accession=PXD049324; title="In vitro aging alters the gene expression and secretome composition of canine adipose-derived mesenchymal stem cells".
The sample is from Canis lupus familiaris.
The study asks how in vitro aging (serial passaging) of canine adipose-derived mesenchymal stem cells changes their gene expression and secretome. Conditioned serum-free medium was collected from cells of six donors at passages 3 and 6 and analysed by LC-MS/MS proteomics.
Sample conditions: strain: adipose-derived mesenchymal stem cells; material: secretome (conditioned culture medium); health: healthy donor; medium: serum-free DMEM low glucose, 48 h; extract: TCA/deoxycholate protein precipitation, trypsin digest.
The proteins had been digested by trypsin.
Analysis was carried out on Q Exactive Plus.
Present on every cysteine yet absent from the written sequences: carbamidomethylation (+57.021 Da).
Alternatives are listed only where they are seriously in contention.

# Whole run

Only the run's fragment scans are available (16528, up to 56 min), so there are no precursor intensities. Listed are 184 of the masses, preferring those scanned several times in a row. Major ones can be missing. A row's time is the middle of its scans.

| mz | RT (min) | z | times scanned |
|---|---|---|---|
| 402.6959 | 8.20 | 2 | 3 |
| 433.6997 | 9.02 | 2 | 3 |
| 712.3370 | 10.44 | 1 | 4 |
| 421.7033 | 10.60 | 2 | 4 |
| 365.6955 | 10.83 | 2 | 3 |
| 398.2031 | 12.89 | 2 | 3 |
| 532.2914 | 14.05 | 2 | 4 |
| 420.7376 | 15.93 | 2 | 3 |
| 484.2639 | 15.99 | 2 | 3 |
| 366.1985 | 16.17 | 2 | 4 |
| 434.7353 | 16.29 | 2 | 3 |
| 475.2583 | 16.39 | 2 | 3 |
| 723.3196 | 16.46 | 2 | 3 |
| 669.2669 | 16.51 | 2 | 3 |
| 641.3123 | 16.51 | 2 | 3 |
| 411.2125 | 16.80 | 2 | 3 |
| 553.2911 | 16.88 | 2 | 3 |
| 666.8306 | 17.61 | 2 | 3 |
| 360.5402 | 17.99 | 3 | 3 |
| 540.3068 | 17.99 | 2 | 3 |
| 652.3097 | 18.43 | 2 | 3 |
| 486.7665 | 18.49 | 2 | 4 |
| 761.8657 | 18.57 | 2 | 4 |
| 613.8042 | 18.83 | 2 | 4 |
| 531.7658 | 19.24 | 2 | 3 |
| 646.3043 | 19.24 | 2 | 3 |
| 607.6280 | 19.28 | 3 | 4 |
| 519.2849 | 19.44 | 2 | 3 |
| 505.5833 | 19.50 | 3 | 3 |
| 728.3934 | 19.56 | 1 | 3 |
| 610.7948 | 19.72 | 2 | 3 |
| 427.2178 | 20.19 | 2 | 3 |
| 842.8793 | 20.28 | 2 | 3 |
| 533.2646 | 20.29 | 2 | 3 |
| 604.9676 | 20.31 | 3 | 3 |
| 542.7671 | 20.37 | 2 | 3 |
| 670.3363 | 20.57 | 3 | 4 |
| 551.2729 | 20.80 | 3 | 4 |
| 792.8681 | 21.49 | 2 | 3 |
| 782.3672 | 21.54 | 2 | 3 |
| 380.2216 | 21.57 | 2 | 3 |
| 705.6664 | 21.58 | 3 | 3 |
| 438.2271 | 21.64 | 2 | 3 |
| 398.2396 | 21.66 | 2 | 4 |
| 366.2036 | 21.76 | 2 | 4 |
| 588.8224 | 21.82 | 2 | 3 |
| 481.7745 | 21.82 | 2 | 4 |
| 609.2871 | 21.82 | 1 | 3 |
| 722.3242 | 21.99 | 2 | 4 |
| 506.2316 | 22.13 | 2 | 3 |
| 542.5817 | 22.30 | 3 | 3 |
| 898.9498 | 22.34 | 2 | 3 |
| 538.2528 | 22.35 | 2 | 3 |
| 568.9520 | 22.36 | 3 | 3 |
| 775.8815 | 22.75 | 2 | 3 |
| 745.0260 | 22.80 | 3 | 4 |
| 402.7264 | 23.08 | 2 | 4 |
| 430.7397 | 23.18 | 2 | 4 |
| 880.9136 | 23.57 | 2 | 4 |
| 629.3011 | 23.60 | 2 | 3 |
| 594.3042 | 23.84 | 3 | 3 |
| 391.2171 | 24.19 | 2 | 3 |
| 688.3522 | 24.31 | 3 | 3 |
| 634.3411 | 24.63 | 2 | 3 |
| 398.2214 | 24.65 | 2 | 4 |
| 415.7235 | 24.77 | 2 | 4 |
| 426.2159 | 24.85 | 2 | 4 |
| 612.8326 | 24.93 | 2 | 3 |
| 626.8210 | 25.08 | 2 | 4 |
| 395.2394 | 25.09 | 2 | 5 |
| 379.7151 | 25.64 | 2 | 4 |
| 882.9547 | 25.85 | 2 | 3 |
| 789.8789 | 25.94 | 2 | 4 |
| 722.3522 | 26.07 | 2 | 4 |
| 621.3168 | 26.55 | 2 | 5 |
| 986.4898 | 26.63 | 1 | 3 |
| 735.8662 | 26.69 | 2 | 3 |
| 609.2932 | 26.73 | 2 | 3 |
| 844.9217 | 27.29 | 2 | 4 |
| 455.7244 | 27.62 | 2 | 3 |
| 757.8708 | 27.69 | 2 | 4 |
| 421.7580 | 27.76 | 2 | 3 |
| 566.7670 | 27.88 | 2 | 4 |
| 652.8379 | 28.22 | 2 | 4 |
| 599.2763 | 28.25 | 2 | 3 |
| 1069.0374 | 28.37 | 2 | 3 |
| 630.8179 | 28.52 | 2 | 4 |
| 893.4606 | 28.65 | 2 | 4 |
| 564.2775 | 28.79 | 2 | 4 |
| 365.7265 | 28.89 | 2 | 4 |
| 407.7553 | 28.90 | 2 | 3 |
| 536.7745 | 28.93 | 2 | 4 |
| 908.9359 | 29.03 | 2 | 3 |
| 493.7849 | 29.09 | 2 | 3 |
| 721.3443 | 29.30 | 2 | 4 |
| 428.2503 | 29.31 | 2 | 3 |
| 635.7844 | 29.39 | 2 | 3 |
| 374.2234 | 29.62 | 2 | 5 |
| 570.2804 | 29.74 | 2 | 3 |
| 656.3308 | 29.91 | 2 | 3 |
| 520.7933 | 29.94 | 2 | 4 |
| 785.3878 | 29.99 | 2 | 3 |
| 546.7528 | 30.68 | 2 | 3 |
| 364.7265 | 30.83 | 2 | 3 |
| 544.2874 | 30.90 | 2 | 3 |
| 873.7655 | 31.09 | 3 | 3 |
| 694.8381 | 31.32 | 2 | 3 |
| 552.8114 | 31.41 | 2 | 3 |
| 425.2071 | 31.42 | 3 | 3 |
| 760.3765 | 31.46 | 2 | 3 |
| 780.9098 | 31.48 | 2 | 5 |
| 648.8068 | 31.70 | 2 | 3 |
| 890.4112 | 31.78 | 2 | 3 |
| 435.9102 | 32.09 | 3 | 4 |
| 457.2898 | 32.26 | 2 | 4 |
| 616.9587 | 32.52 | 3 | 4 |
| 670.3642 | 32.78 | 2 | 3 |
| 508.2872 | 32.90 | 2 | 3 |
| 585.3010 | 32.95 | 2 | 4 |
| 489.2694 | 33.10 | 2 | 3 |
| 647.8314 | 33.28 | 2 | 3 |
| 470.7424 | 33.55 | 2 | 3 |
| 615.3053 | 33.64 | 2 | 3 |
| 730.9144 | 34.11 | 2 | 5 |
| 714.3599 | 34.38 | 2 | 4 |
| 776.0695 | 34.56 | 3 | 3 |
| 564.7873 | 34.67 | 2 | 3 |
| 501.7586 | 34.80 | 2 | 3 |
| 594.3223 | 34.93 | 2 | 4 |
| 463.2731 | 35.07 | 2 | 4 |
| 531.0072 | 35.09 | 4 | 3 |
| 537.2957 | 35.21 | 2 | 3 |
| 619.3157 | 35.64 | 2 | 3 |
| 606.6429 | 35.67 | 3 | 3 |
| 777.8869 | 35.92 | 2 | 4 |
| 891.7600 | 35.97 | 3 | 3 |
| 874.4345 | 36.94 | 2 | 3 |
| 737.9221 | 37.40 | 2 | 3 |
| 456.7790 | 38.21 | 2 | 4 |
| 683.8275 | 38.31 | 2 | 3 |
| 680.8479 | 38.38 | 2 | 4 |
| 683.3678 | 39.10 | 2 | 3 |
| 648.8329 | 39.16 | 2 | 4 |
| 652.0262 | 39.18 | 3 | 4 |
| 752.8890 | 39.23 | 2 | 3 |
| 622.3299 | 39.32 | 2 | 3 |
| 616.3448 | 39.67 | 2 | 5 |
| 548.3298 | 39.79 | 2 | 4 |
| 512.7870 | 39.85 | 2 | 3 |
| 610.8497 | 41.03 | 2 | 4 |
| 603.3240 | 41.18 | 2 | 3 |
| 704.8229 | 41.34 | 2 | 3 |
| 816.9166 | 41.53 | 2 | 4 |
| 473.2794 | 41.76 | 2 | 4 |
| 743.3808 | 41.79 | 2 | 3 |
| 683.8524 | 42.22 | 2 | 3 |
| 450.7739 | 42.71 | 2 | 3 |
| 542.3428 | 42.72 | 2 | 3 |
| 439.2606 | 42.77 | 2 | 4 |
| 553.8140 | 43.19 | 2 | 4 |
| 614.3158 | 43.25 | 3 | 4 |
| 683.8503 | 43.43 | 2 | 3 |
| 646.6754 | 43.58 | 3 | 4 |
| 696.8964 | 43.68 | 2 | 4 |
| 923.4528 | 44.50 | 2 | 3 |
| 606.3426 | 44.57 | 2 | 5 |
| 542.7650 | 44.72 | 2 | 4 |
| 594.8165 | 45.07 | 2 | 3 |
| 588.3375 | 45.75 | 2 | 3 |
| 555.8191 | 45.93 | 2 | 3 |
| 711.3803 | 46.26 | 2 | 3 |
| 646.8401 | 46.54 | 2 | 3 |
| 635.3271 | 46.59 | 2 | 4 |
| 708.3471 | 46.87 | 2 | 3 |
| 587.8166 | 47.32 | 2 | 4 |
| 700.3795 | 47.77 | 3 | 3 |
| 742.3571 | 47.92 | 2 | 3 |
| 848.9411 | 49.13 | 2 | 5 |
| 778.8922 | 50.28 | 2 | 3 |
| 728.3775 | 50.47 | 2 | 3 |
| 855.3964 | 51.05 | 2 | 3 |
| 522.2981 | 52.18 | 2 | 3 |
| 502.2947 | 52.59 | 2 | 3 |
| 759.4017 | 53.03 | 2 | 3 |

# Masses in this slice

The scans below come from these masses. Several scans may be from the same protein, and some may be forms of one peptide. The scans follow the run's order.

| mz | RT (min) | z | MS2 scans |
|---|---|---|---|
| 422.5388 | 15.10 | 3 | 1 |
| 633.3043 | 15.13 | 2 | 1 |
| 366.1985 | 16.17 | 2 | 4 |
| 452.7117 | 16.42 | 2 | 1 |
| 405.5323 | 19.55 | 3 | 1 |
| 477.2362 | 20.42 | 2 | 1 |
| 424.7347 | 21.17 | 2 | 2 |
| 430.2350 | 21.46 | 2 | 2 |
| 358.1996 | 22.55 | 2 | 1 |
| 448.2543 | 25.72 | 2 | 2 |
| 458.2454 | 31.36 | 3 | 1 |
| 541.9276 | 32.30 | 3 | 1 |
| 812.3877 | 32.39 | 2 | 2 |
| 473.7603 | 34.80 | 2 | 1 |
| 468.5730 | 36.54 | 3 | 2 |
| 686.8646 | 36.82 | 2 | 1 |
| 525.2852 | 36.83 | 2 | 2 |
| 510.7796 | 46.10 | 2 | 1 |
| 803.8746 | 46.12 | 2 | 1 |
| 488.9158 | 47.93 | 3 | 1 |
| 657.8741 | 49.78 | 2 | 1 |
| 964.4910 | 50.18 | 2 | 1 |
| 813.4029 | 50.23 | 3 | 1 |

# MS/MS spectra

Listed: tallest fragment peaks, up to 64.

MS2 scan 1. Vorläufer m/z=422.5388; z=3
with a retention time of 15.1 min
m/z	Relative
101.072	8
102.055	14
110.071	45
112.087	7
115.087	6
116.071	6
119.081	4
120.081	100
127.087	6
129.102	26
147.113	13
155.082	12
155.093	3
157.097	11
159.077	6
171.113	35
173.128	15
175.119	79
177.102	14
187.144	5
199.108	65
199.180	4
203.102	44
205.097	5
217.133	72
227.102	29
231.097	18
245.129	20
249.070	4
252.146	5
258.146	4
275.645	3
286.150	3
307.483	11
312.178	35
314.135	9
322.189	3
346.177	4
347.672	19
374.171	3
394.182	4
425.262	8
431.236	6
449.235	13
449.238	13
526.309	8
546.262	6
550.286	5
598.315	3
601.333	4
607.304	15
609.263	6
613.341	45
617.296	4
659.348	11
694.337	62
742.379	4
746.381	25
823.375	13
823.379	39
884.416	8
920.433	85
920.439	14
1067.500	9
Matched peaks: 175.119 -> y1, 312.178 -> y2, 449.238 -> y3, 550.286 -> y4, 275.645 -> y4^2, 607.304 -> y5, 694.337 -> y6, 347.672 -> y6^2, 823.379 -> y7, 920.433 -> y8, 307.483 -> y8^3, 1067.500 -> y9, 199.108 -> b2, 346.177 -> b3, 171.113 -> a2, 159.077 -> internal-GT, 217.133 -> internal-PF-CO, 227.102 -> internal-PE, 245.129 -> internal-PF, 314.135 -> internal-PES, 374.171 -> internal-FPE, 609.263 -> internal-PESGTH, 102.055 -> imm(E), 110.071 -> imm(H), 112.087 -> imm(R-NH3), 120.081 -> imm(F)
First choice: TPFPESGTHHR
How sure: 99%
From: Plasminogen activator inhibitor 1 (SERPINE1, A0A8C0SB04)
Probable second peptide in the scan: TESTIHR/2 at m/z 422.22, with 231.097 -> b2, 425.262 -> y3, 526.309 -> y4, 613.341 -> y5, 742.379 -> y6

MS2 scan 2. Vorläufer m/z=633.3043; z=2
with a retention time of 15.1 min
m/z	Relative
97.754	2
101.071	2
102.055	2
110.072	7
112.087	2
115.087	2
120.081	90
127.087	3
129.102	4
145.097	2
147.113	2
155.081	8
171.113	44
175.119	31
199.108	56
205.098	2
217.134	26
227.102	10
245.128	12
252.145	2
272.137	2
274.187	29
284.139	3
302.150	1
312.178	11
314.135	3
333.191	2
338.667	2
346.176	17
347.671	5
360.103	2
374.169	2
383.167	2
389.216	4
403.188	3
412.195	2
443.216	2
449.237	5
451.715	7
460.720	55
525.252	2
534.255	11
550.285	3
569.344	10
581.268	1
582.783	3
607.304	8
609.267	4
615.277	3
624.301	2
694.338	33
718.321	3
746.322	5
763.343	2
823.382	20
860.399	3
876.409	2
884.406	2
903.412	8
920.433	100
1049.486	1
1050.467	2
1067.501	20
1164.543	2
Same neutral mass as scan 1, in a different charge state and at about the same time. Recurring here: that scan's y3, y4, y5, y6, y6^2, y7, y8 and y9.
Matched peaks: 175.119 -> y1, 312.178 -> y2, 449.237 -> y3, 550.285 -> y4, 607.304 -> y5, 694.338 -> y6, 347.671 -> y6^2, 823.382 -> y7, 412.195 -> y7^2, 920.433 -> y8, 460.720 -> y8^2, 1067.501 -> y9, 534.255 -> y9^2, 582.783 -> y10^2, 199.108 -> b2, 346.176 -> b3, 338.667 -> y6-H2O^2, 403.188 -> y7-H2O^2, 903.412 -> y8-NH3, 451.715 -> y8-H2O^2, 1049.486 -> y9-H2O, 1050.467 -> y9-NH3, 525.252 -> y9-H2O^2, 171.113 -> a2, 624.301 -> p-H2O^2, 217.134 -> internal-PF-CO, 227.102 -> internal-PE, 245.128 -> internal-PF, 314.135 -> internal-PES, 374.169 -> internal-FPE, 383.167 -> internal-SGTH, 609.267 -> internal-PESGTH, 615.277 -> internal-PFPESG, 102.055 -> imm(E), 110.072 -> imm(H), 112.087 -> imm(R-NH3), 120.081 -> imm(F)
First choice: TPFPESGTHHR
How sure: 99%
From: Plasminogen activator inhibitor 1 (SERPINE1, A0A8C0SB04)

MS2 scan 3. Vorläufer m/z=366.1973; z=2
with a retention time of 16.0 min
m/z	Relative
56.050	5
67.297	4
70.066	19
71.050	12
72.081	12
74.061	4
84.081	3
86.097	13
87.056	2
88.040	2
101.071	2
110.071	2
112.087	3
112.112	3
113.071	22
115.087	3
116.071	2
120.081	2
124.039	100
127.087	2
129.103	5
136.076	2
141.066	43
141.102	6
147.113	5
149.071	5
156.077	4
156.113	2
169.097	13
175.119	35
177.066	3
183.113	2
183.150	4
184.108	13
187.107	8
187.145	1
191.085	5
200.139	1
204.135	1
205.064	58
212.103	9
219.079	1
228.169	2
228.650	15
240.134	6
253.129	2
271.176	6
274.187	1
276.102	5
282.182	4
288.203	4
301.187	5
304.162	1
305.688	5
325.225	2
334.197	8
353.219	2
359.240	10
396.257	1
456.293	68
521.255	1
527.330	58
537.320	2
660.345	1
Matched peaks: 175.119 -> y1, 288.203 -> y2, 359.240 -> y3, 456.293 -> y4, 228.650 -> y4^2, 527.330 -> y5, 205.064 -> b2, 276.102 -> b3, 271.176 -> y2-NH3, 141.066 -> b2-CH4SO, 212.103 -> b3-CH4SO, 334.197 -> p-CH4SO^2, 141.102 -> internal-AP-CO, 169.097 -> internal-AP, 191.085 -> internal-M[+15.9949]A-CO, 219.079 -> internal-M[+15.9949]A, 240.134 -> internal-APA, 282.182 -> internal-PAL, 353.219 -> internal-APAL, 70.066 -> imm(P), 86.097 -> imm(L/I), 112.087 -> imm(R-NH3)
First choice: GM[+15.9949]APALR
How sure: 99%
From: Plasminogen activator inhibitor 1 (SERPINE1, A0A8C0SB04)

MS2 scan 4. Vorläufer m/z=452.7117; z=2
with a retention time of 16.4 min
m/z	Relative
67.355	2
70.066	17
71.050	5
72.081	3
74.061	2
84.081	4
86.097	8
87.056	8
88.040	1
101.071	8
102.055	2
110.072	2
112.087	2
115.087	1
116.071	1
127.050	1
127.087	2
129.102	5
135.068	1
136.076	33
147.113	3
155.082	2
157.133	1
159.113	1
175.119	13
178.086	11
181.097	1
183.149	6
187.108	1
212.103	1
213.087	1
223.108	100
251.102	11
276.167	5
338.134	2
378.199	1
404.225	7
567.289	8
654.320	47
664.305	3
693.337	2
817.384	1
Matched peaks: 175.119 -> y1, 276.167 -> y2, 404.225 -> y3, 567.289 -> y4, 654.320 -> y5, 817.384 -> y6, 251.102 -> b2, 338.134 -> b3, 223.108 -> a2, 74.061 -> imm(T), 101.071 -> imm(Q), 112.087 -> imm(R-NH3), 136.076 -> imm(Y)
First choice: SYSYQTR
How sure: 99%
From: Plasminogen activator inhibitor 1 (SERPINE1, A0A8C0SB04)

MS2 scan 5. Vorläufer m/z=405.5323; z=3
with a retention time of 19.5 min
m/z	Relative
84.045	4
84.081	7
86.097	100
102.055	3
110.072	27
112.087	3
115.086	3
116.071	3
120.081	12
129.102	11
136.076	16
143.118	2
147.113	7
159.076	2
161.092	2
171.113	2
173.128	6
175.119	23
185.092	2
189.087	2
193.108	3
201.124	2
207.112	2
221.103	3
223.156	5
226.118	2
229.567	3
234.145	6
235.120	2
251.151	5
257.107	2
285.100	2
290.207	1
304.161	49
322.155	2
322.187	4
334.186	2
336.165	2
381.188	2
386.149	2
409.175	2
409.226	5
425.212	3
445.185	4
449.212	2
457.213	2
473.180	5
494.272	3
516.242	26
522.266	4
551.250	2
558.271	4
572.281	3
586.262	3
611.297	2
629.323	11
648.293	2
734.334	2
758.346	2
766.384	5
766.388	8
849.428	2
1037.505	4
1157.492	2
Matched peaks: 175.119 -> y1, 304.161 -> y2, 516.242 -> y4, 629.323 -> y5, 766.384 -> y6, 457.213 -> y7^2, 551.250 -> y9^2, 201.124 -> b2, 449.212 -> b4, 586.262 -> b5, 425.212 -> y7-CH4SO^2, 1037.505 -> y9-CH4SO, 522.266 -> b5-CH4SO, 173.128 -> a2, 558.271 -> a5, 161.092 -> internal-ST-CO, 189.087 -> internal-ST, 223.156 -> internal-HL-CO, 251.151 -> internal-HL, 257.107 -> internal-M[+15.9949]H-CO, 285.100 -> internal-M[+15.9949]H, 386.149 -> internal-TM[+15.9949]H, 473.180 -> internal-STM[+15.9949]H, 84.045 -> imm(E-H2O), 86.097 -> imm(L/I), 102.055 -> imm(E), 110.072 -> imm(H), 112.087 -> imm(R-NH3)
First choice: ISTM[+15.9949]HLPDER
How sure: 99%
From: Insulin-like growth factor-binding protein 2 (LOC119864970, A0A8C0P3Z4)

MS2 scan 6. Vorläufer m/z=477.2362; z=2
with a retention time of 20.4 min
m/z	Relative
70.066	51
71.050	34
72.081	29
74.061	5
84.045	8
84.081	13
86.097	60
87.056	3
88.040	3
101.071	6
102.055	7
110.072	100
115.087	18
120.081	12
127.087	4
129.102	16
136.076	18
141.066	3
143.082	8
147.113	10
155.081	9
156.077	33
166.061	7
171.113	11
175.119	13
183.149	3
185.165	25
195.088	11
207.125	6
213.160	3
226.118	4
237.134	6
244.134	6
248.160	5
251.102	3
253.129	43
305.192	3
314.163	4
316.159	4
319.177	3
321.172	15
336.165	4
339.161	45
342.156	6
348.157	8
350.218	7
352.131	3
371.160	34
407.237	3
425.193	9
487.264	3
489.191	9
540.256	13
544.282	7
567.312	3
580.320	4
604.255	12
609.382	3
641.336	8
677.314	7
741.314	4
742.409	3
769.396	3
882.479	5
Matched peaks: 156.077 -> y1, 253.129 -> y2, 604.255 -> y5, 741.314 -> y6, 371.160 -> y6^2, 213.160 -> b2, 350.218 -> b3, 407.237 -> b4, 336.165 -> y3-CH4SO, 540.256 -> y5-CH4SO, 677.314 -> y6-CH4SO, 339.161 -> y6-CH4SO^2, 185.165 -> a2, 195.088 -> internal-HG, 237.134 -> internal-VH, 342.156 -> internal-HGF, 352.131 -> internal-GFM[+15.9949], 489.191 -> internal-HGFM[+15.9949], 70.066 -> imm(P), 72.081 -> imm(V), 86.097 -> imm(L/I), 110.072 -> imm(H), 120.081 -> imm(F)
First choice: LVHGFM[+15.9949]PH
How sure: 95%
From: Plasminogen activator inhibitor 1 (SERPINE1, A0A8C0SB04)

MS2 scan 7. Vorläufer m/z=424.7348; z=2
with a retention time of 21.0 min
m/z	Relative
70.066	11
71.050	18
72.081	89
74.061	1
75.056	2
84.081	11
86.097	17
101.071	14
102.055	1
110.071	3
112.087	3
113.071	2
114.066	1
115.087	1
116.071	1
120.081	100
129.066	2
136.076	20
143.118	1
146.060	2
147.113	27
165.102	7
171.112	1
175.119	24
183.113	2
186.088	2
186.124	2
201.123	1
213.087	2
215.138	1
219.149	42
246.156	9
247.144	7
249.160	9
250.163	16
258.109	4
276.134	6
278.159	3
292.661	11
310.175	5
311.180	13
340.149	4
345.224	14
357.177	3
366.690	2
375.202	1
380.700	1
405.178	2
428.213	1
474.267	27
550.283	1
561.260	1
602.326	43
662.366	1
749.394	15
Matched peaks: 175.119 -> y1, 246.156 -> y2, 345.224 -> y3, 474.267 -> y4, 602.326 -> y5, 749.394 -> y6, 247.144 -> b2, 375.202 -> b3, 292.661 -> y5-H2O^2, 366.690 -> y6-NH3^2, 219.149 -> a2, 143.118 -> internal-VA-CO, 171.112 -> internal-VA, 258.109 -> internal-QE, 276.134 -> internal-FQ, 357.177 -> internal-QEV, 405.178 -> internal-FQE, 428.213 -> internal-QEVA, 72.081 -> imm(V), 101.071 -> imm(Q), 102.055 -> imm(E), 112.087 -> imm(R-NH3), 120.081 -> imm(F)
First choice: VFQEVAR
How sure: 99%
From: Plasminogen activator inhibitor 1 (SERPINE1, A0A8C0SB04)

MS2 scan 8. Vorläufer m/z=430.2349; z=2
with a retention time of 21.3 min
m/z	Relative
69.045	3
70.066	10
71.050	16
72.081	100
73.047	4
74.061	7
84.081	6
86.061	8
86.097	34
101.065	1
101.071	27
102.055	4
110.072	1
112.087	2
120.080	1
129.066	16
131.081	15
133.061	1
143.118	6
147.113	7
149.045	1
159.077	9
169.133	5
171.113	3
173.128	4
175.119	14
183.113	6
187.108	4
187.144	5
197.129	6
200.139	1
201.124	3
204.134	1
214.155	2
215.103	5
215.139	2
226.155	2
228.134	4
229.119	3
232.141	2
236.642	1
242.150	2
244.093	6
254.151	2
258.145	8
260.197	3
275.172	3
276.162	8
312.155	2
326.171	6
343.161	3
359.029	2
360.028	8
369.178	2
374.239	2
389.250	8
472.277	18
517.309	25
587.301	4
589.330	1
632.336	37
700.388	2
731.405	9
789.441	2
Matched peaks: 175.119 -> y1, 389.250 -> y3, 517.309 -> y4, 632.336 -> y5, 731.405 -> y6, 129.066 -> b2, 228.134 -> b3, 343.161 -> b4, 101.071 -> a2, 200.139 -> a3, 143.118 -> internal-AV-CO, 171.113 -> internal-AV, 187.108 -> internal-VD-CO, 187.144 -> internal-LT-CO, 197.129 -> internal-LT-H2O, 214.155 -> internal-QL-CO, 215.103 -> internal-VD, 215.139 -> internal-LT, 242.150 -> internal-QL, 244.093 -> internal-DQ, 72.081 -> imm(V), 74.061 -> imm(T), 86.097 -> imm(L/I), 112.087 -> imm(R-NH3)
First choice: GAVDQLTR
How sure: 99%
From: Plasminogen activator inhibitor 1 (SERPINE1, A0A8C0SB04)

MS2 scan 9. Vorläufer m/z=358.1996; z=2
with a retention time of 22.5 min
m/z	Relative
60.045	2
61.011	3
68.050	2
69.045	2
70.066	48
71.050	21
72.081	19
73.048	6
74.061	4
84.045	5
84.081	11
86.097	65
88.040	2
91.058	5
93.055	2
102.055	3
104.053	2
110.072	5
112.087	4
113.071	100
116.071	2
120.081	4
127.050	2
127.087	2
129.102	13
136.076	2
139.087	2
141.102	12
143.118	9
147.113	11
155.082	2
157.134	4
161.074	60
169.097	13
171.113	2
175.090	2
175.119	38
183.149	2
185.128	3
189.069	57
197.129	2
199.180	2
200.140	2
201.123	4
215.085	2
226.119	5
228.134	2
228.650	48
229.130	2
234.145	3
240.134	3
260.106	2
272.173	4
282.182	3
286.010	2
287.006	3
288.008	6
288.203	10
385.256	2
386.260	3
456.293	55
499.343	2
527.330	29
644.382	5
Relative to scan 3, this peptide measures about 16.00 Da lighter. Shared peaks include that scan's y1, y2, y4, y4^2 and y5. Shifted by that mass: scan 3's b2 to 189.069, b3 to 260.106.
Matched peaks: 175.119 -> y1, 288.203 -> y2, 456.293 -> y4, 228.650 -> y4^2, 527.330 -> y5, 189.069 -> b2, 260.106 -> b3, 161.074 -> a2, 141.102 -> internal-AP-CO, 157.134 -> internal-AL-CO, 169.097 -> internal-AP, 185.128 -> internal-AL, 240.134 -> internal-APA, 282.182 -> internal-PAL, 70.066 -> imm(P), 86.097 -> imm(L/I), 104.053 -> imm(M), 112.087 -> imm(R-NH3)
First choice: GMAPALR
How sure: 50%
From: Plasminogen activator inhibitor 1 (SERPINE1, A0A8C0SB04), if the peptide is right

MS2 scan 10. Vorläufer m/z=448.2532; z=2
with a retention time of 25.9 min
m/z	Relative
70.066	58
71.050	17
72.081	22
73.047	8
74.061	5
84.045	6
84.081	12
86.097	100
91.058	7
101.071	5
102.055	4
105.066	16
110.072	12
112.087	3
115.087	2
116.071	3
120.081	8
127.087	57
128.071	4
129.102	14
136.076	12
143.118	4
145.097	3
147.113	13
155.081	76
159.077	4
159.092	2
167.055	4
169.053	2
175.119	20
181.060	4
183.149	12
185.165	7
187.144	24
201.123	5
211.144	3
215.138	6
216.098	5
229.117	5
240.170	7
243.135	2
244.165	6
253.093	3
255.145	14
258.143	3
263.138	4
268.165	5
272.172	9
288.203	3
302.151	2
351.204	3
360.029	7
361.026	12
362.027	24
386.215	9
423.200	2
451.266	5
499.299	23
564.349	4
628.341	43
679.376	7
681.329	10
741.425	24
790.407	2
Matched peaks: 175.119 -> y1, 272.172 -> y2, 386.215 -> y3, 499.299 -> y4, 628.341 -> y5, 741.425 -> y6, 155.081 -> b2, 268.165 -> b3, 255.145 -> y2-NH3, 127.087 -> a2, 240.170 -> a3, 183.149 -> internal-PI-CO, 211.144 -> internal-PI, 215.138 -> internal-IE-CO, 243.135 -> internal-IE, 70.066 -> imm(P), 84.045 -> imm(E-H2O), 86.097 -> imm(L/I), 102.055 -> imm(E), 112.087 -> imm(R-NH3)
First choice: GPIEINPR
How sure: 99%
From: Crystallin zeta (CRYZ, A0A8P0NLZ1)

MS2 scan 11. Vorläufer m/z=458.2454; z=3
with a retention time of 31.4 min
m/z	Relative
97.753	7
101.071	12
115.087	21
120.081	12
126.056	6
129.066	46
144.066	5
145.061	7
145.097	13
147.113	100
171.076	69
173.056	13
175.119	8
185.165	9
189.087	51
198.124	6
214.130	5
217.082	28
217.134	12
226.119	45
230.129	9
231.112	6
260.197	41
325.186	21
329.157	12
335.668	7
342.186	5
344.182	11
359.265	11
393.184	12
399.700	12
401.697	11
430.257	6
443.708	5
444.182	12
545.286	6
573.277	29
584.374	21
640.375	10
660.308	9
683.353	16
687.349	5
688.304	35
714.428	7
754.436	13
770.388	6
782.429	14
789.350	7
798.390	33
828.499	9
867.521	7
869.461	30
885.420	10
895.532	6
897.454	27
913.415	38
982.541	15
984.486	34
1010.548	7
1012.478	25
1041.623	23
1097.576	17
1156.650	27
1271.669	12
Matched peaks: 147.113 -> y1, 260.197 -> y2, 359.265 -> y3, 584.374 -> y5, 828.499 -> y7, 1041.623 -> y9, 1156.650 -> y10, 1271.669 -> y11, 217.082 -> b2, 789.350 -> b7, 443.708 -> b8^2, 714.428 -> y6-NH3, 189.087 -> a2, 325.186 -> internal-PQV, 329.157 -> internal-DGR, 444.182 -> internal-DDGR, 101.071 -> imm(Q), 120.081 -> imm(F)
First choice: TDDGRPFPQVIK
How sure: 99%
From: Fructose-bisphosphate aldolase (ALDOA, A0A8C0R9Z8)

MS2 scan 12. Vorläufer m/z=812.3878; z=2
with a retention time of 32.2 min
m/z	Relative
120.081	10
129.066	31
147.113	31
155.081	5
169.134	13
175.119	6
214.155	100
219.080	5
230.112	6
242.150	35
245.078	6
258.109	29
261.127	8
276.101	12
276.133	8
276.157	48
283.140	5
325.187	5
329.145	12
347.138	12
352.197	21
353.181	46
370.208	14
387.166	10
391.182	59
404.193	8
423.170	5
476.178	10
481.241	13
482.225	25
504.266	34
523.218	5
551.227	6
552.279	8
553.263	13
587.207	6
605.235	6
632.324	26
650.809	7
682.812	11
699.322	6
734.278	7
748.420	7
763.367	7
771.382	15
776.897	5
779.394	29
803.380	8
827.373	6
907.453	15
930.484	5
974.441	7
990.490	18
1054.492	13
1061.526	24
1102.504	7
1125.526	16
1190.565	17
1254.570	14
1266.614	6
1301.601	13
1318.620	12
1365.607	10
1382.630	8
Matched peaks: 147.113 -> y1, 276.157 -> y2, 391.182 -> y3, 504.266 -> y4, 632.324 -> y5, 779.394 -> y6, 907.453 -> y7, 1054.492 -> y8, 1125.526 -> y9, 1254.570 -> y10, 1382.630 -> y11, 242.150 -> b2, 370.208 -> b3, 990.490 -> y8-CH4SO, 1061.526 -> y9-CH4SO, 1190.565 -> y10-CH4SO, 1318.620 -> y11-CH4SO, 1365.607 -> y11-NH3, 682.812 -> y11-H2O^2, 352.197 -> b3-H2O, 353.181 -> b3-NH3, 481.241 -> b4-H2O, 482.225 -> b4-NH3, 552.279 -> b5-H2O, 553.263 -> b5-NH3, 827.373 -> b7-H2O, 974.441 -> b8-H2O, 1102.504 -> b9-H2O, 214.155 -> a2, 803.380 -> p-H2O^2, 219.080 -> internal-AM[+15.9949], 230.112 -> internal-QE-CO, 245.078 -> internal-DE, 258.109 -> internal-QE, 276.101 -> internal-M[+15.9949]Q, 276.133 -> internal-QF, 329.145 -> internal-QEA, 347.138 -> internal-AM[+15.9949]Q, 404.193 -> internal-QFQ, 423.170 -> internal-M[+15.9949]QF, 476.178 -> internal-QEAM[+15.9949], 551.227 -> internal-M[+15.9949]QFQ, 120.081 -> imm(F)
First choice: QIQEAM[+15.9949]QFQIDEK
How sure: 99%
From: Plasminogen activator inhibitor 1 (SERPINE1, A0A8C0SB04)

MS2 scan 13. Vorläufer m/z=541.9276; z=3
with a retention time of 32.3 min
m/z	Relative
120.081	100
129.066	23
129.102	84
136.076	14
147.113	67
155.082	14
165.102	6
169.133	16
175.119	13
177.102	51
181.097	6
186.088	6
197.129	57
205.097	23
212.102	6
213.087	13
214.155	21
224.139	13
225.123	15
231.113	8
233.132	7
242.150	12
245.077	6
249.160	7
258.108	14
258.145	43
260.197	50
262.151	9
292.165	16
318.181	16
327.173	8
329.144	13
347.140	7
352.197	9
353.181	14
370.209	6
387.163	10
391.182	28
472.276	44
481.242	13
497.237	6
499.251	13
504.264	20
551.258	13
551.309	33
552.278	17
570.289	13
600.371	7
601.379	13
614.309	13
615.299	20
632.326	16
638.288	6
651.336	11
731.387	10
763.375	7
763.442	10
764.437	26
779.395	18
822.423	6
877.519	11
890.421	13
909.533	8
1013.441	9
The same neutral mass as scan 12, at another charge and at about the same time. Recurring here: scan 12's b2, b3, y1, y3, y4, y5 and y6.
Matched peaks: 147.113 -> y1, 391.182 -> y3, 504.264 -> y4, 632.326 -> y5, 779.395 -> y6, 242.150 -> b2, 370.209 -> b3, 499.251 -> b4, 570.289 -> b5, 129.102 -> y1-H2O, 258.145 -> y2-H2O, 614.309 -> y5-H2O, 615.299 -> y5-NH3, 890.421 -> y7-NH3, 224.139 -> b2-H2O, 225.123 -> b2-NH3, 352.197 -> b3-H2O, 353.181 -> b3-NH3, 481.242 -> b4-H2O, 552.278 -> b5-H2O, 214.155 -> a2, 245.077 -> internal-DE, 258.108 -> internal-QE, 329.144 -> internal-QEA, 347.140 -> internal-AM[+15.9949]Q, 120.081 -> imm(F)
First choice: QIQEAM[+15.9949]QFQIDEK
How sure: 99%
From: Plasminogen activator inhibitor 1 (SERPINE1, A0A8C0SB04)

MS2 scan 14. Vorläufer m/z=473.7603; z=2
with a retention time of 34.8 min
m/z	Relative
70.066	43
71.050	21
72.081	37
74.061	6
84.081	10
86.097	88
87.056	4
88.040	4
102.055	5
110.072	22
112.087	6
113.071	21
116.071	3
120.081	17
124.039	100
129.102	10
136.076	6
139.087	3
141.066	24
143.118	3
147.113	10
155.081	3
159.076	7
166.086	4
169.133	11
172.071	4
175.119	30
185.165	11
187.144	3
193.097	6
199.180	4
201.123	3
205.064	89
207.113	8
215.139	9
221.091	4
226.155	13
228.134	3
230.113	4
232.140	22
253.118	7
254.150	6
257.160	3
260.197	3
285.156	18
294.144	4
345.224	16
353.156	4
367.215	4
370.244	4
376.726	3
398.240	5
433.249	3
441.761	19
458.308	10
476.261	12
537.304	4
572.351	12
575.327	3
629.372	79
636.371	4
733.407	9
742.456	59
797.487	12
Matched peaks: 175.119 -> y1, 232.140 -> y2, 345.224 -> y3, 458.308 -> y4, 572.351 -> y5, 629.372 -> y6, 742.456 -> y7, 205.064 -> b2, 141.066 -> b2-CH4SO, 254.150 -> b3-CH4SO, 441.761 -> p-CH4SO^2, 172.071 -> internal-GN, 228.134 -> internal-NL, 285.156 -> internal-IGN, 398.240 -> internal-IGNL, 86.097 -> imm(L/I), 87.056 -> imm(N), 112.087 -> imm(R-NH3)
First choice: GM[+15.9949]IGNLLGR
How sure: 99%
From: Plasminogen activator inhibitor 1 (SERPINE1, A0A8C0SB04)

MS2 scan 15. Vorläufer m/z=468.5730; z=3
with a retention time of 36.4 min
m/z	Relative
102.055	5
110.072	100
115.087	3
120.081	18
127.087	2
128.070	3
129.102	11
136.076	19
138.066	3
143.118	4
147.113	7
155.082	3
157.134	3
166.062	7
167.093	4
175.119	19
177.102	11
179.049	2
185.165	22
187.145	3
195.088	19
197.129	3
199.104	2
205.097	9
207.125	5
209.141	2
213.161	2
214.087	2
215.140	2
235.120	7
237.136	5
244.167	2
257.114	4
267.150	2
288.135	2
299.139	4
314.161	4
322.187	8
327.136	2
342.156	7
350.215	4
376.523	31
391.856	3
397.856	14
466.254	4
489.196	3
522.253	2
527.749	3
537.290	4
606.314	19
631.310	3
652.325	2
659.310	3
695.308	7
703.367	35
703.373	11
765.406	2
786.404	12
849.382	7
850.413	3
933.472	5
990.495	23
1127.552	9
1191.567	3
Against scan 6, the neutral mass is about 450.24 Da heavier. Shared peaks include that scan's b2 and b3. Shifted by that mass: that scan's y1 to 606.314 (y4 here), y2 to 703.367 (y5 here).
Matched peaks: 175.119 -> y1, 322.187 -> y2, 606.314 -> y4, 703.367 -> y5, 527.749 -> y8^2, 397.856 -> y9^3, 213.161 -> b2, 350.215 -> b3, 786.404 -> y6-CH4SO, 933.472 -> y7-CH4SO, 990.495 -> y8-CH4SO, 1127.552 -> y9-CH4SO, 185.165 -> a2, 167.093 -> internal-HG-CO, 177.102 -> internal-GF-CO, 195.088 -> internal-HG, 205.097 -> internal-GF, 207.125 -> internal-PH-CO, 209.141 -> internal-VH-CO, 235.120 -> internal-PH, 237.136 -> internal-VH, 342.156 -> internal-HGF, 110.072 -> imm(H), 120.081 -> imm(F)
First choice: LVHGFM[+15.9949]PHFFR
How sure: 99%
From: Plasminogen activator inhibitor 1 (SERPINE1, A0A8C0SB04)

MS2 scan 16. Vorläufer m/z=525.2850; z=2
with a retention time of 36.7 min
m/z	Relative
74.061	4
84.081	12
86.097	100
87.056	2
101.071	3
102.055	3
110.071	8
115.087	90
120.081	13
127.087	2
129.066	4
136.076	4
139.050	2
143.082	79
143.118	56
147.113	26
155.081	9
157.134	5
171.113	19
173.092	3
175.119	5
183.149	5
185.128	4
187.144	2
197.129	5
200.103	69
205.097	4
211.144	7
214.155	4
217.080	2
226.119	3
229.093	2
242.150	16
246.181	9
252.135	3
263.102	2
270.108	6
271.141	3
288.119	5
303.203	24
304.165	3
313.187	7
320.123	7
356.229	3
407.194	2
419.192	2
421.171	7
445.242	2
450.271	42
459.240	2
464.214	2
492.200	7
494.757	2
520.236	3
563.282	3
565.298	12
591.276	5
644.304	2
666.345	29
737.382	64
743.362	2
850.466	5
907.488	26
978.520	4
Matched peaks: 147.113 -> y1, 246.181 -> y2, 303.203 -> y3, 450.271 -> y4, 565.298 -> y5, 666.345 -> y6, 737.382 -> y7, 850.466 -> y8, 907.488 -> y9, 978.520 -> y10, 143.082 -> b2, 200.103 -> b3, 313.187 -> b4, 445.242 -> y9-H2O^2, 115.087 -> a2, 101.071 -> internal-AG-CO, 129.066 -> internal-AG, 143.118 -> internal-GL-CO, 155.081 -> internal-AT-H2O, 157.134 -> internal-LA-CO, 171.113 -> internal-GL, 173.092 -> internal-AT, 185.128 -> internal-LA, 205.097 -> internal-FG, 217.080 -> internal-TD, 242.150 -> internal-AGL, 263.102 -> internal-DF, 270.108 -> internal-ATD-H2O, 288.119 -> internal-ATD, 304.165 -> internal-FGV, 320.123 -> internal-DFG, 419.192 -> internal-DFGV, 421.171 -> internal-TDFG, 74.061 -> imm(T), 84.081 -> imm(K-NH3), 86.097 -> imm(L/I), 120.081 -> imm(F)
First choice: AAGLATDFGVK
How sure: 99%
From: Plasminogen activator inhibitor 1 (SERPINE1, A0A8C0SB04)

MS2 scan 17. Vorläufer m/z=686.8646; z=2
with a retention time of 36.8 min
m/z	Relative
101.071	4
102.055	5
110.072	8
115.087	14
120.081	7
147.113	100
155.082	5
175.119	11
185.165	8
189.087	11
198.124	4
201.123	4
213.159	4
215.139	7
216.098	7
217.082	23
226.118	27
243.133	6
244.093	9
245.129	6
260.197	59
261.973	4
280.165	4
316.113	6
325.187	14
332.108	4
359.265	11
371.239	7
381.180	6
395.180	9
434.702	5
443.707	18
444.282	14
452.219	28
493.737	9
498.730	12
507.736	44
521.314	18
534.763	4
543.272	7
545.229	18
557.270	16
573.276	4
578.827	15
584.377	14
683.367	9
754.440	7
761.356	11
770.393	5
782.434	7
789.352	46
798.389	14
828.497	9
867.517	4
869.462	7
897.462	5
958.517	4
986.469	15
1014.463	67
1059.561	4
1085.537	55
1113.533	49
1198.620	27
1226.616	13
Same neutral mass as scan 11, at another charge, but 5 min later. The peaks in common include scan 11's b2, b7, b8^2, y1, y2, y3, y5 and y7.
Matched peaks: 147.113 -> y1, 260.197 -> y2, 359.265 -> y3, 584.377 -> y5, 828.497 -> y7, 521.314 -> y9^2, 578.827 -> y10^2, 217.082 -> b2, 332.108 -> b3, 545.229 -> b5, 789.352 -> b7, 395.180 -> b7^2, 443.707 -> b8^2, 1014.463 -> b9, 507.736 -> b9^2, 1113.533 -> b10, 557.270 -> b10^2, 1226.616 -> b11, 434.702 -> b8-H2O^2, 498.730 -> b9-H2O^2, 189.087 -> a2, 761.356 -> a7, 986.469 -> a9, 1085.537 -> a10, 1198.620 -> a11, 185.165 -> internal-VI-CO, 198.124 -> internal-PQ-CO, 213.159 -> internal-VI, 226.118 -> internal-PQ, 245.129 -> internal-PF, 325.187 -> internal-PQV, 101.071 -> imm(Q), 120.081 -> imm(F)
First choice: TDDGRPFPQVIK
How sure: 99%
From: Fructose-bisphosphate aldolase (ALDOA, A0A8C0R9Z8)

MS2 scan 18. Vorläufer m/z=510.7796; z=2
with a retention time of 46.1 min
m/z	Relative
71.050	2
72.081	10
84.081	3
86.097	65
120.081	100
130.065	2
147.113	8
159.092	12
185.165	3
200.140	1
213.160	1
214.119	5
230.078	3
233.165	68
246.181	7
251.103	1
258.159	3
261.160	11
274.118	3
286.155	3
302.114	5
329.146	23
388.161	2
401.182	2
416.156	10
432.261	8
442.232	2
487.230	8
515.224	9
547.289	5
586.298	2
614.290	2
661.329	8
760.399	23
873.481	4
Matched peaks: 147.113 -> y1, 246.181 -> y2, 432.261 -> y3, 547.289 -> y4, 661.329 -> y5, 760.399 -> y6, 873.481 -> y7, 261.160 -> b2, 233.165 -> a2, 185.165 -> internal-IV-CO, 213.160 -> internal-IV, 214.119 -> internal-VN, 230.078 -> internal-ND, 258.159 -> internal-WV-CO, 274.118 -> internal-DW-CO, 286.155 -> internal-WV, 302.114 -> internal-DW, 329.146 -> internal-VND, 401.182 -> internal-DWV, 416.156 -> internal-NDW, 442.232 -> internal-IVND, 515.224 -> internal-VNDW, 72.081 -> imm(V), 84.081 -> imm(K-NH3), 86.097 -> imm(L/I), 120.081 -> imm(F), 159.092 -> imm(W)
First choice: FIVNDWVK
How sure: 99%
From: Plasminogen activator inhibitor 1 (SERPINE1, A0A8C0SB04)

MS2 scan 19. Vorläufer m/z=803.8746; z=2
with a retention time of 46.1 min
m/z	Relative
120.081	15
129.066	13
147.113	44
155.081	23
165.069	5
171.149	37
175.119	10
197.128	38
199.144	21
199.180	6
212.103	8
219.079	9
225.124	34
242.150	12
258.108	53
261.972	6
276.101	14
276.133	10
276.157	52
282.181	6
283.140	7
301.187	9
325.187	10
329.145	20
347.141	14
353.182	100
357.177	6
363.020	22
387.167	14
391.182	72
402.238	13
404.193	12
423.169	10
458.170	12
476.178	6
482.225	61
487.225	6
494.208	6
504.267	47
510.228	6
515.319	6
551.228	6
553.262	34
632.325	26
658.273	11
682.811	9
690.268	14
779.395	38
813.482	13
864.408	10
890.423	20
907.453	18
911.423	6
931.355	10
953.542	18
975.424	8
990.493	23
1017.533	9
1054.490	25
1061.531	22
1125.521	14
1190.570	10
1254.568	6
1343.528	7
Against scan 13, the neutral mass is about 17.03 Da lighter. Recurring here: that scan's y1, y3, y4, y5 and y6. Shifted by that mass: scan 13's b2 to 225.124, b3 to 353.182, b4 to 482.225, b5 to 553.262.
Matched peaks: 147.113 -> y1, 276.157 -> y2, 391.182 -> y3, 504.267 -> y4, 632.325 -> y5, 779.395 -> y6, 907.453 -> y7, 1054.490 -> y8, 1125.521 -> y9, 1254.568 -> y10, 225.124 -> b2, 353.182 -> b3, 482.225 -> b4, 553.262 -> b5, 975.424 -> b8, 890.423 -> y7-NH3, 990.493 -> y8-CH4SO, 1061.531 -> y9-CH4SO, 1190.570 -> y10-CH4SO, 682.811 -> y11-H2O^2, 911.423 -> b8-CH4SO, 197.128 -> a2, 325.187 -> a3, 219.079 -> internal-AM[+15.9949], 242.150 -> internal-IQ, 258.108 -> internal-QE, 276.101 -> internal-M[+15.9949]Q, 276.133 -> internal-QF, 329.145 -> internal-QEA, 347.141 -> internal-AM[+15.9949]Q, 357.177 -> internal-QID, 404.193 -> internal-QFQ, 423.169 -> internal-M[+15.9949]QF, 476.178 -> internal-QEAM[+15.9949], 494.208 -> internal-AM[+15.9949]QF, 551.228 -> internal-M[+15.9949]QFQ, 120.081 -> imm(F)
First choice: [-17.0265]-QIQEAM[+15.9949]QFQIDEK
How sure: 99%
From: Plasminogen activator inhibitor 1 (SERPINE1, A0A8C0SB04)

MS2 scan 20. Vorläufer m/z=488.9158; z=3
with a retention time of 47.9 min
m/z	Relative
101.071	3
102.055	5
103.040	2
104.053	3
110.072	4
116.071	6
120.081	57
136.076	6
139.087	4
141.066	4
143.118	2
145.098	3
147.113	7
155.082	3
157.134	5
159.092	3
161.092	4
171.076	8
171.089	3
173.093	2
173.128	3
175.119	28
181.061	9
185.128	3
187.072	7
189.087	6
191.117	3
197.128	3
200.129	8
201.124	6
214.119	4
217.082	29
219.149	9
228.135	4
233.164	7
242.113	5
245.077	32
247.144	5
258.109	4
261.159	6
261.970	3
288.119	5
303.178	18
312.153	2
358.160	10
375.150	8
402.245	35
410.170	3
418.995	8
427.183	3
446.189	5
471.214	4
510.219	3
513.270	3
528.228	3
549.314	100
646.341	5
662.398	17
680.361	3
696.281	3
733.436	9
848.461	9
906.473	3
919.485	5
Matched peaks: 175.119 -> y1, 303.178 -> y2, 402.245 -> y3, 549.314 -> y4, 662.398 -> y5, 733.436 -> y6, 848.461 -> y7, 245.077 -> b2, 358.160 -> b3, 427.183 -> b4-H2O, 528.228 -> b5-H2O, 217.082 -> a2, 145.098 -> internal-TA-CO, 155.082 -> internal-TA-H2O, 157.134 -> internal-AI-CO, 161.092 -> internal-ST-CO, 171.076 -> internal-ST-H2O, 173.093 -> internal-TA, 173.128 -> internal-IS-CO, 185.128 -> internal-AI, 187.072 -> internal-AD, 189.087 -> internal-ST, 201.124 -> internal-IS, 219.149 -> internal-FV-CO, 228.135 -> internal-VQ, 233.164 -> internal-IF-CO, 247.144 -> internal-FV, 258.109 -> internal-ADA, 261.159 -> internal-IF, 288.119 -> internal-TAD, 375.150 -> internal-STAD, 101.071 -> imm(Q), 102.055 -> imm(E), 120.081 -> imm(F)
First choice: DEISTADAIFVQR
How sure: 99%
From: Plasminogen activator inhibitor 1 (SERPINE1, A0A8C0SB04)

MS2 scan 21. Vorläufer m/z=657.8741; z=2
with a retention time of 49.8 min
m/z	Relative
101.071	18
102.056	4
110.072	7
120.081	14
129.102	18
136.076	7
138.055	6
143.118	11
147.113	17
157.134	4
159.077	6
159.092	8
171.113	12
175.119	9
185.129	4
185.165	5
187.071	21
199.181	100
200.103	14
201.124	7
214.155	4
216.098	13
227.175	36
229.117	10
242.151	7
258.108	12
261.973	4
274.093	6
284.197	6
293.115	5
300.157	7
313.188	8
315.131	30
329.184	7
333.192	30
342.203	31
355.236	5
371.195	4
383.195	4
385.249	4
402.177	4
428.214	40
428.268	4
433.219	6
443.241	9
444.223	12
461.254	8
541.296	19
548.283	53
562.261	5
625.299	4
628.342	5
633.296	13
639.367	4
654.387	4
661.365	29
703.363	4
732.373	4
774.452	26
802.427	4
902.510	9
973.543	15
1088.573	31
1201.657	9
Matched peaks: 147.113 -> y1, 333.192 -> y2, 461.254 -> y3, 548.283 -> y4, 661.365 -> y5, 774.452 -> y6, 902.510 -> y7, 973.543 -> y8, 1088.573 -> y9, 1201.657 -> y10, 227.175 -> b2, 342.203 -> b3, 541.296 -> b5, 654.387 -> b6, 129.102 -> y1-H2O, 444.223 -> y3-NH3, 443.241 -> y7-NH3^2, 199.181 -> a2, 159.077 -> internal-DA-CO, 187.071 -> internal-DA, 200.103 -> internal-AQ, 201.124 -> internal-IS, 214.155 -> internal-QL-CO, 216.098 -> internal-SQ, 229.117 -> internal-LD, 242.151 -> internal-QL, 300.157 -> internal-LDA, 313.188 -> internal-AQL, 315.131 -> internal-DAQ, 329.184 -> internal-ISQ, 355.236 -> internal-QLI, 402.177 -> internal-SQW, 428.214 -> internal-LDAQ, 101.071 -> imm(Q), 159.092 -> imm(W)
First choice: ILDAQLISQWK
How sure: 99%
From: Plasminogen activator inhibitor 1 (SERPINE1, A0A8C0SB04)

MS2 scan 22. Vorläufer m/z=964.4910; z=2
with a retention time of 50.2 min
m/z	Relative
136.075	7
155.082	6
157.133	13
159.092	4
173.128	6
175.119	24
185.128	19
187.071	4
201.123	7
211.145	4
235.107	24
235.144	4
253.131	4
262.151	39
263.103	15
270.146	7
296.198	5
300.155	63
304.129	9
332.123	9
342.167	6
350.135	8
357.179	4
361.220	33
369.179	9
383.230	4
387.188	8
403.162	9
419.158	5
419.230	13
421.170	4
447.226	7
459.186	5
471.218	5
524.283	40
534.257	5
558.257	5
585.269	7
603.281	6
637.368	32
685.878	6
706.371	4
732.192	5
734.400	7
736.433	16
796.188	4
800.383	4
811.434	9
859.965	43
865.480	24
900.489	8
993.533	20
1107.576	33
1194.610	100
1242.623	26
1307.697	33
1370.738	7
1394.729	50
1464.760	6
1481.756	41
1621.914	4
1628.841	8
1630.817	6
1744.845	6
Matched peaks: 175.119 -> y1, 262.151 -> y2, 361.220 -> y3, 524.283 -> y4, 637.368 -> y5, 736.433 -> y6, 865.480 -> y7, 993.533 -> y8, 1107.576 -> y9, 1194.610 -> y10, 1307.697 -> y11, 1394.729 -> y12, 1481.756 -> y13, 1628.841 -> y14, 185.128 -> b2, 300.155 -> b3, 447.226 -> b4, 534.257 -> b5, 603.281 -> b6-H2O, 157.133 -> a2, 419.230 -> a4, 173.128 -> internal-SL-CO, 187.071 -> internal-AD, 201.123 -> internal-SL, 235.107 -> internal-FS, 263.103 -> internal-DF, 332.123 -> internal-DFS-H2O, 350.135 -> internal-DFS, 357.179 -> internal-QEV, 421.170 -> internal-ADFS, 459.186 -> internal-SNQE, 471.218 -> internal-NQEV, 136.075 -> imm(Y)
First choice: LADFSSLSNQEVLYVSR
How sure: 99%
From: Plasminogen activator inhibitor 1 (SERPINE1, A0A8C0SB04)

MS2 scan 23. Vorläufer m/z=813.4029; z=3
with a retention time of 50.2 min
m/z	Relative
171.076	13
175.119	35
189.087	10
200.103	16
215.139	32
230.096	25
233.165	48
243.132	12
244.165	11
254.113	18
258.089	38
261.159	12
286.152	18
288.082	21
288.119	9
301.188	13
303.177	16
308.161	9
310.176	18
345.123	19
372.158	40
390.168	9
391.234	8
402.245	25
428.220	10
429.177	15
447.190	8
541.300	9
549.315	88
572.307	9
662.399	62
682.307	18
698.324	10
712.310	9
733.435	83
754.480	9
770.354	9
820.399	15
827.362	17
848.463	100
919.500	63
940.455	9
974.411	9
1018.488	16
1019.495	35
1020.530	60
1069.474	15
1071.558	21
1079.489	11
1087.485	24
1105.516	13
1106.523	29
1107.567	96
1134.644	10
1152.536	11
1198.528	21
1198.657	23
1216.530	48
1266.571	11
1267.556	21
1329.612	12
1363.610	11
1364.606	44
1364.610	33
Matched peaks: 175.119 -> y1, 303.177 -> y2, 402.245 -> y3, 549.315 -> y4, 662.399 -> y5, 733.435 -> y6, 848.463 -> y7, 919.500 -> y8, 243.132 -> b2, 390.168 -> b3, 447.190 -> b4, 1087.485 -> b9, 1216.530 -> b10, 1329.612 -> b11, 286.152 -> y2-NH3, 372.158 -> b3-H2O, 429.177 -> b4-H2O, 712.310 -> b6-H2O, 1069.474 -> b9-H2O, 1152.536 -> b10-CH4SO, 1198.528 -> b10-H2O, 215.139 -> a2, 171.076 -> internal-ST-H2O, 189.087 -> internal-ST, 233.165 -> internal-IF-CO, 261.159 -> internal-IF, 288.119 -> internal-TAD
First choice: ELM[+15.9949]GPWNKDEISTADAIFVQR with an M+2 precursor
How sure: 99%
From: Plasminogen activator inhibitor 1 (SERPINE1, A0A8C0SB04)

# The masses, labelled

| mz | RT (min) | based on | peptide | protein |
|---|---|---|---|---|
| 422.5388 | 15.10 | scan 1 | TPFPESGTHHR | SERPINE1 |
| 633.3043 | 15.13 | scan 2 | TPFPESGTHHR | SERPINE1 |
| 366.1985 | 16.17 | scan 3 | GM[+15.9949]APALR | SERPINE1 |
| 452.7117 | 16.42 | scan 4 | SYSYQTR | SERPINE1 |
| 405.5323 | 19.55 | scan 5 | ISTM[+15.9949]HLPDER | Insulin-like growth factor-binding protein 2 (A0A8C0P3Z4) |
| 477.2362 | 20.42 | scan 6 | LVHGFM[+15.9949]PH | SERPINE1 |
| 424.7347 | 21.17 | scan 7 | VFQEVAR | SERPINE1 |
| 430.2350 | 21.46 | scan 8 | GAVDQLTR | SERPINE1 |
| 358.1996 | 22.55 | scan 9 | GMAPALR (uncertain) | SERPINE1, if the peptide is right |
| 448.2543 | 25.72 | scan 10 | GPIEINPR | CRYZ |
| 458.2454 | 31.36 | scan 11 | TDDGRPFPQVIK | ALDOA |
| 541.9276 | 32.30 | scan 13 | QIQEAM[+15.9949]QFQIDEK | SERPINE1 |
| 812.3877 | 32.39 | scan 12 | QIQEAM[+15.9949]QFQIDEK | SERPINE1 |
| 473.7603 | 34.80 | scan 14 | GM[+15.9949]IGNLLGR | SERPINE1 |
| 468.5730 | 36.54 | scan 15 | LVHGFM[+15.9949]PHFFR | SERPINE1 |
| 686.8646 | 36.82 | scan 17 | TDDGRPFPQVIK | ALDOA |
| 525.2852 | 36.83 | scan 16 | AAGLATDFGVK | SERPINE1 |
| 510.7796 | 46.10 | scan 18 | FIVNDWVK | SERPINE1 |
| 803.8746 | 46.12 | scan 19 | [-17.0265]-QIQEAM[+15.9949]QFQIDEK | SERPINE1 |
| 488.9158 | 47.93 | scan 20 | DEISTADAIFVQR | SERPINE1 |
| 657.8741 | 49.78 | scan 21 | ILDAQLISQWK | SERPINE1 |
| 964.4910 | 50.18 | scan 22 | LADFSSLSNQEVLYVSR | SERPINE1 |
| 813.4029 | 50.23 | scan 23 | ELM[+15.9949]GPWNKDEISTADAIFVQR with an M+2 precursor | SERPINE1 |

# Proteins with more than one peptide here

- Scans 1, 2, 3, 4, 6, 7, 8, 12, 13, 14, 15, 16, 18, 19, 20, 21, 22 and 23: 15 peptides of Plasminogen activator inhibitor 1 (SERPINE1, A0A8C0SB04). These scans cover residues 71-95, 127-146, 151-171, 175-185, 204-211, 216-232, 247-257, 323-333 and 373-389 of its 449 residues. Scan 9 may belong here too.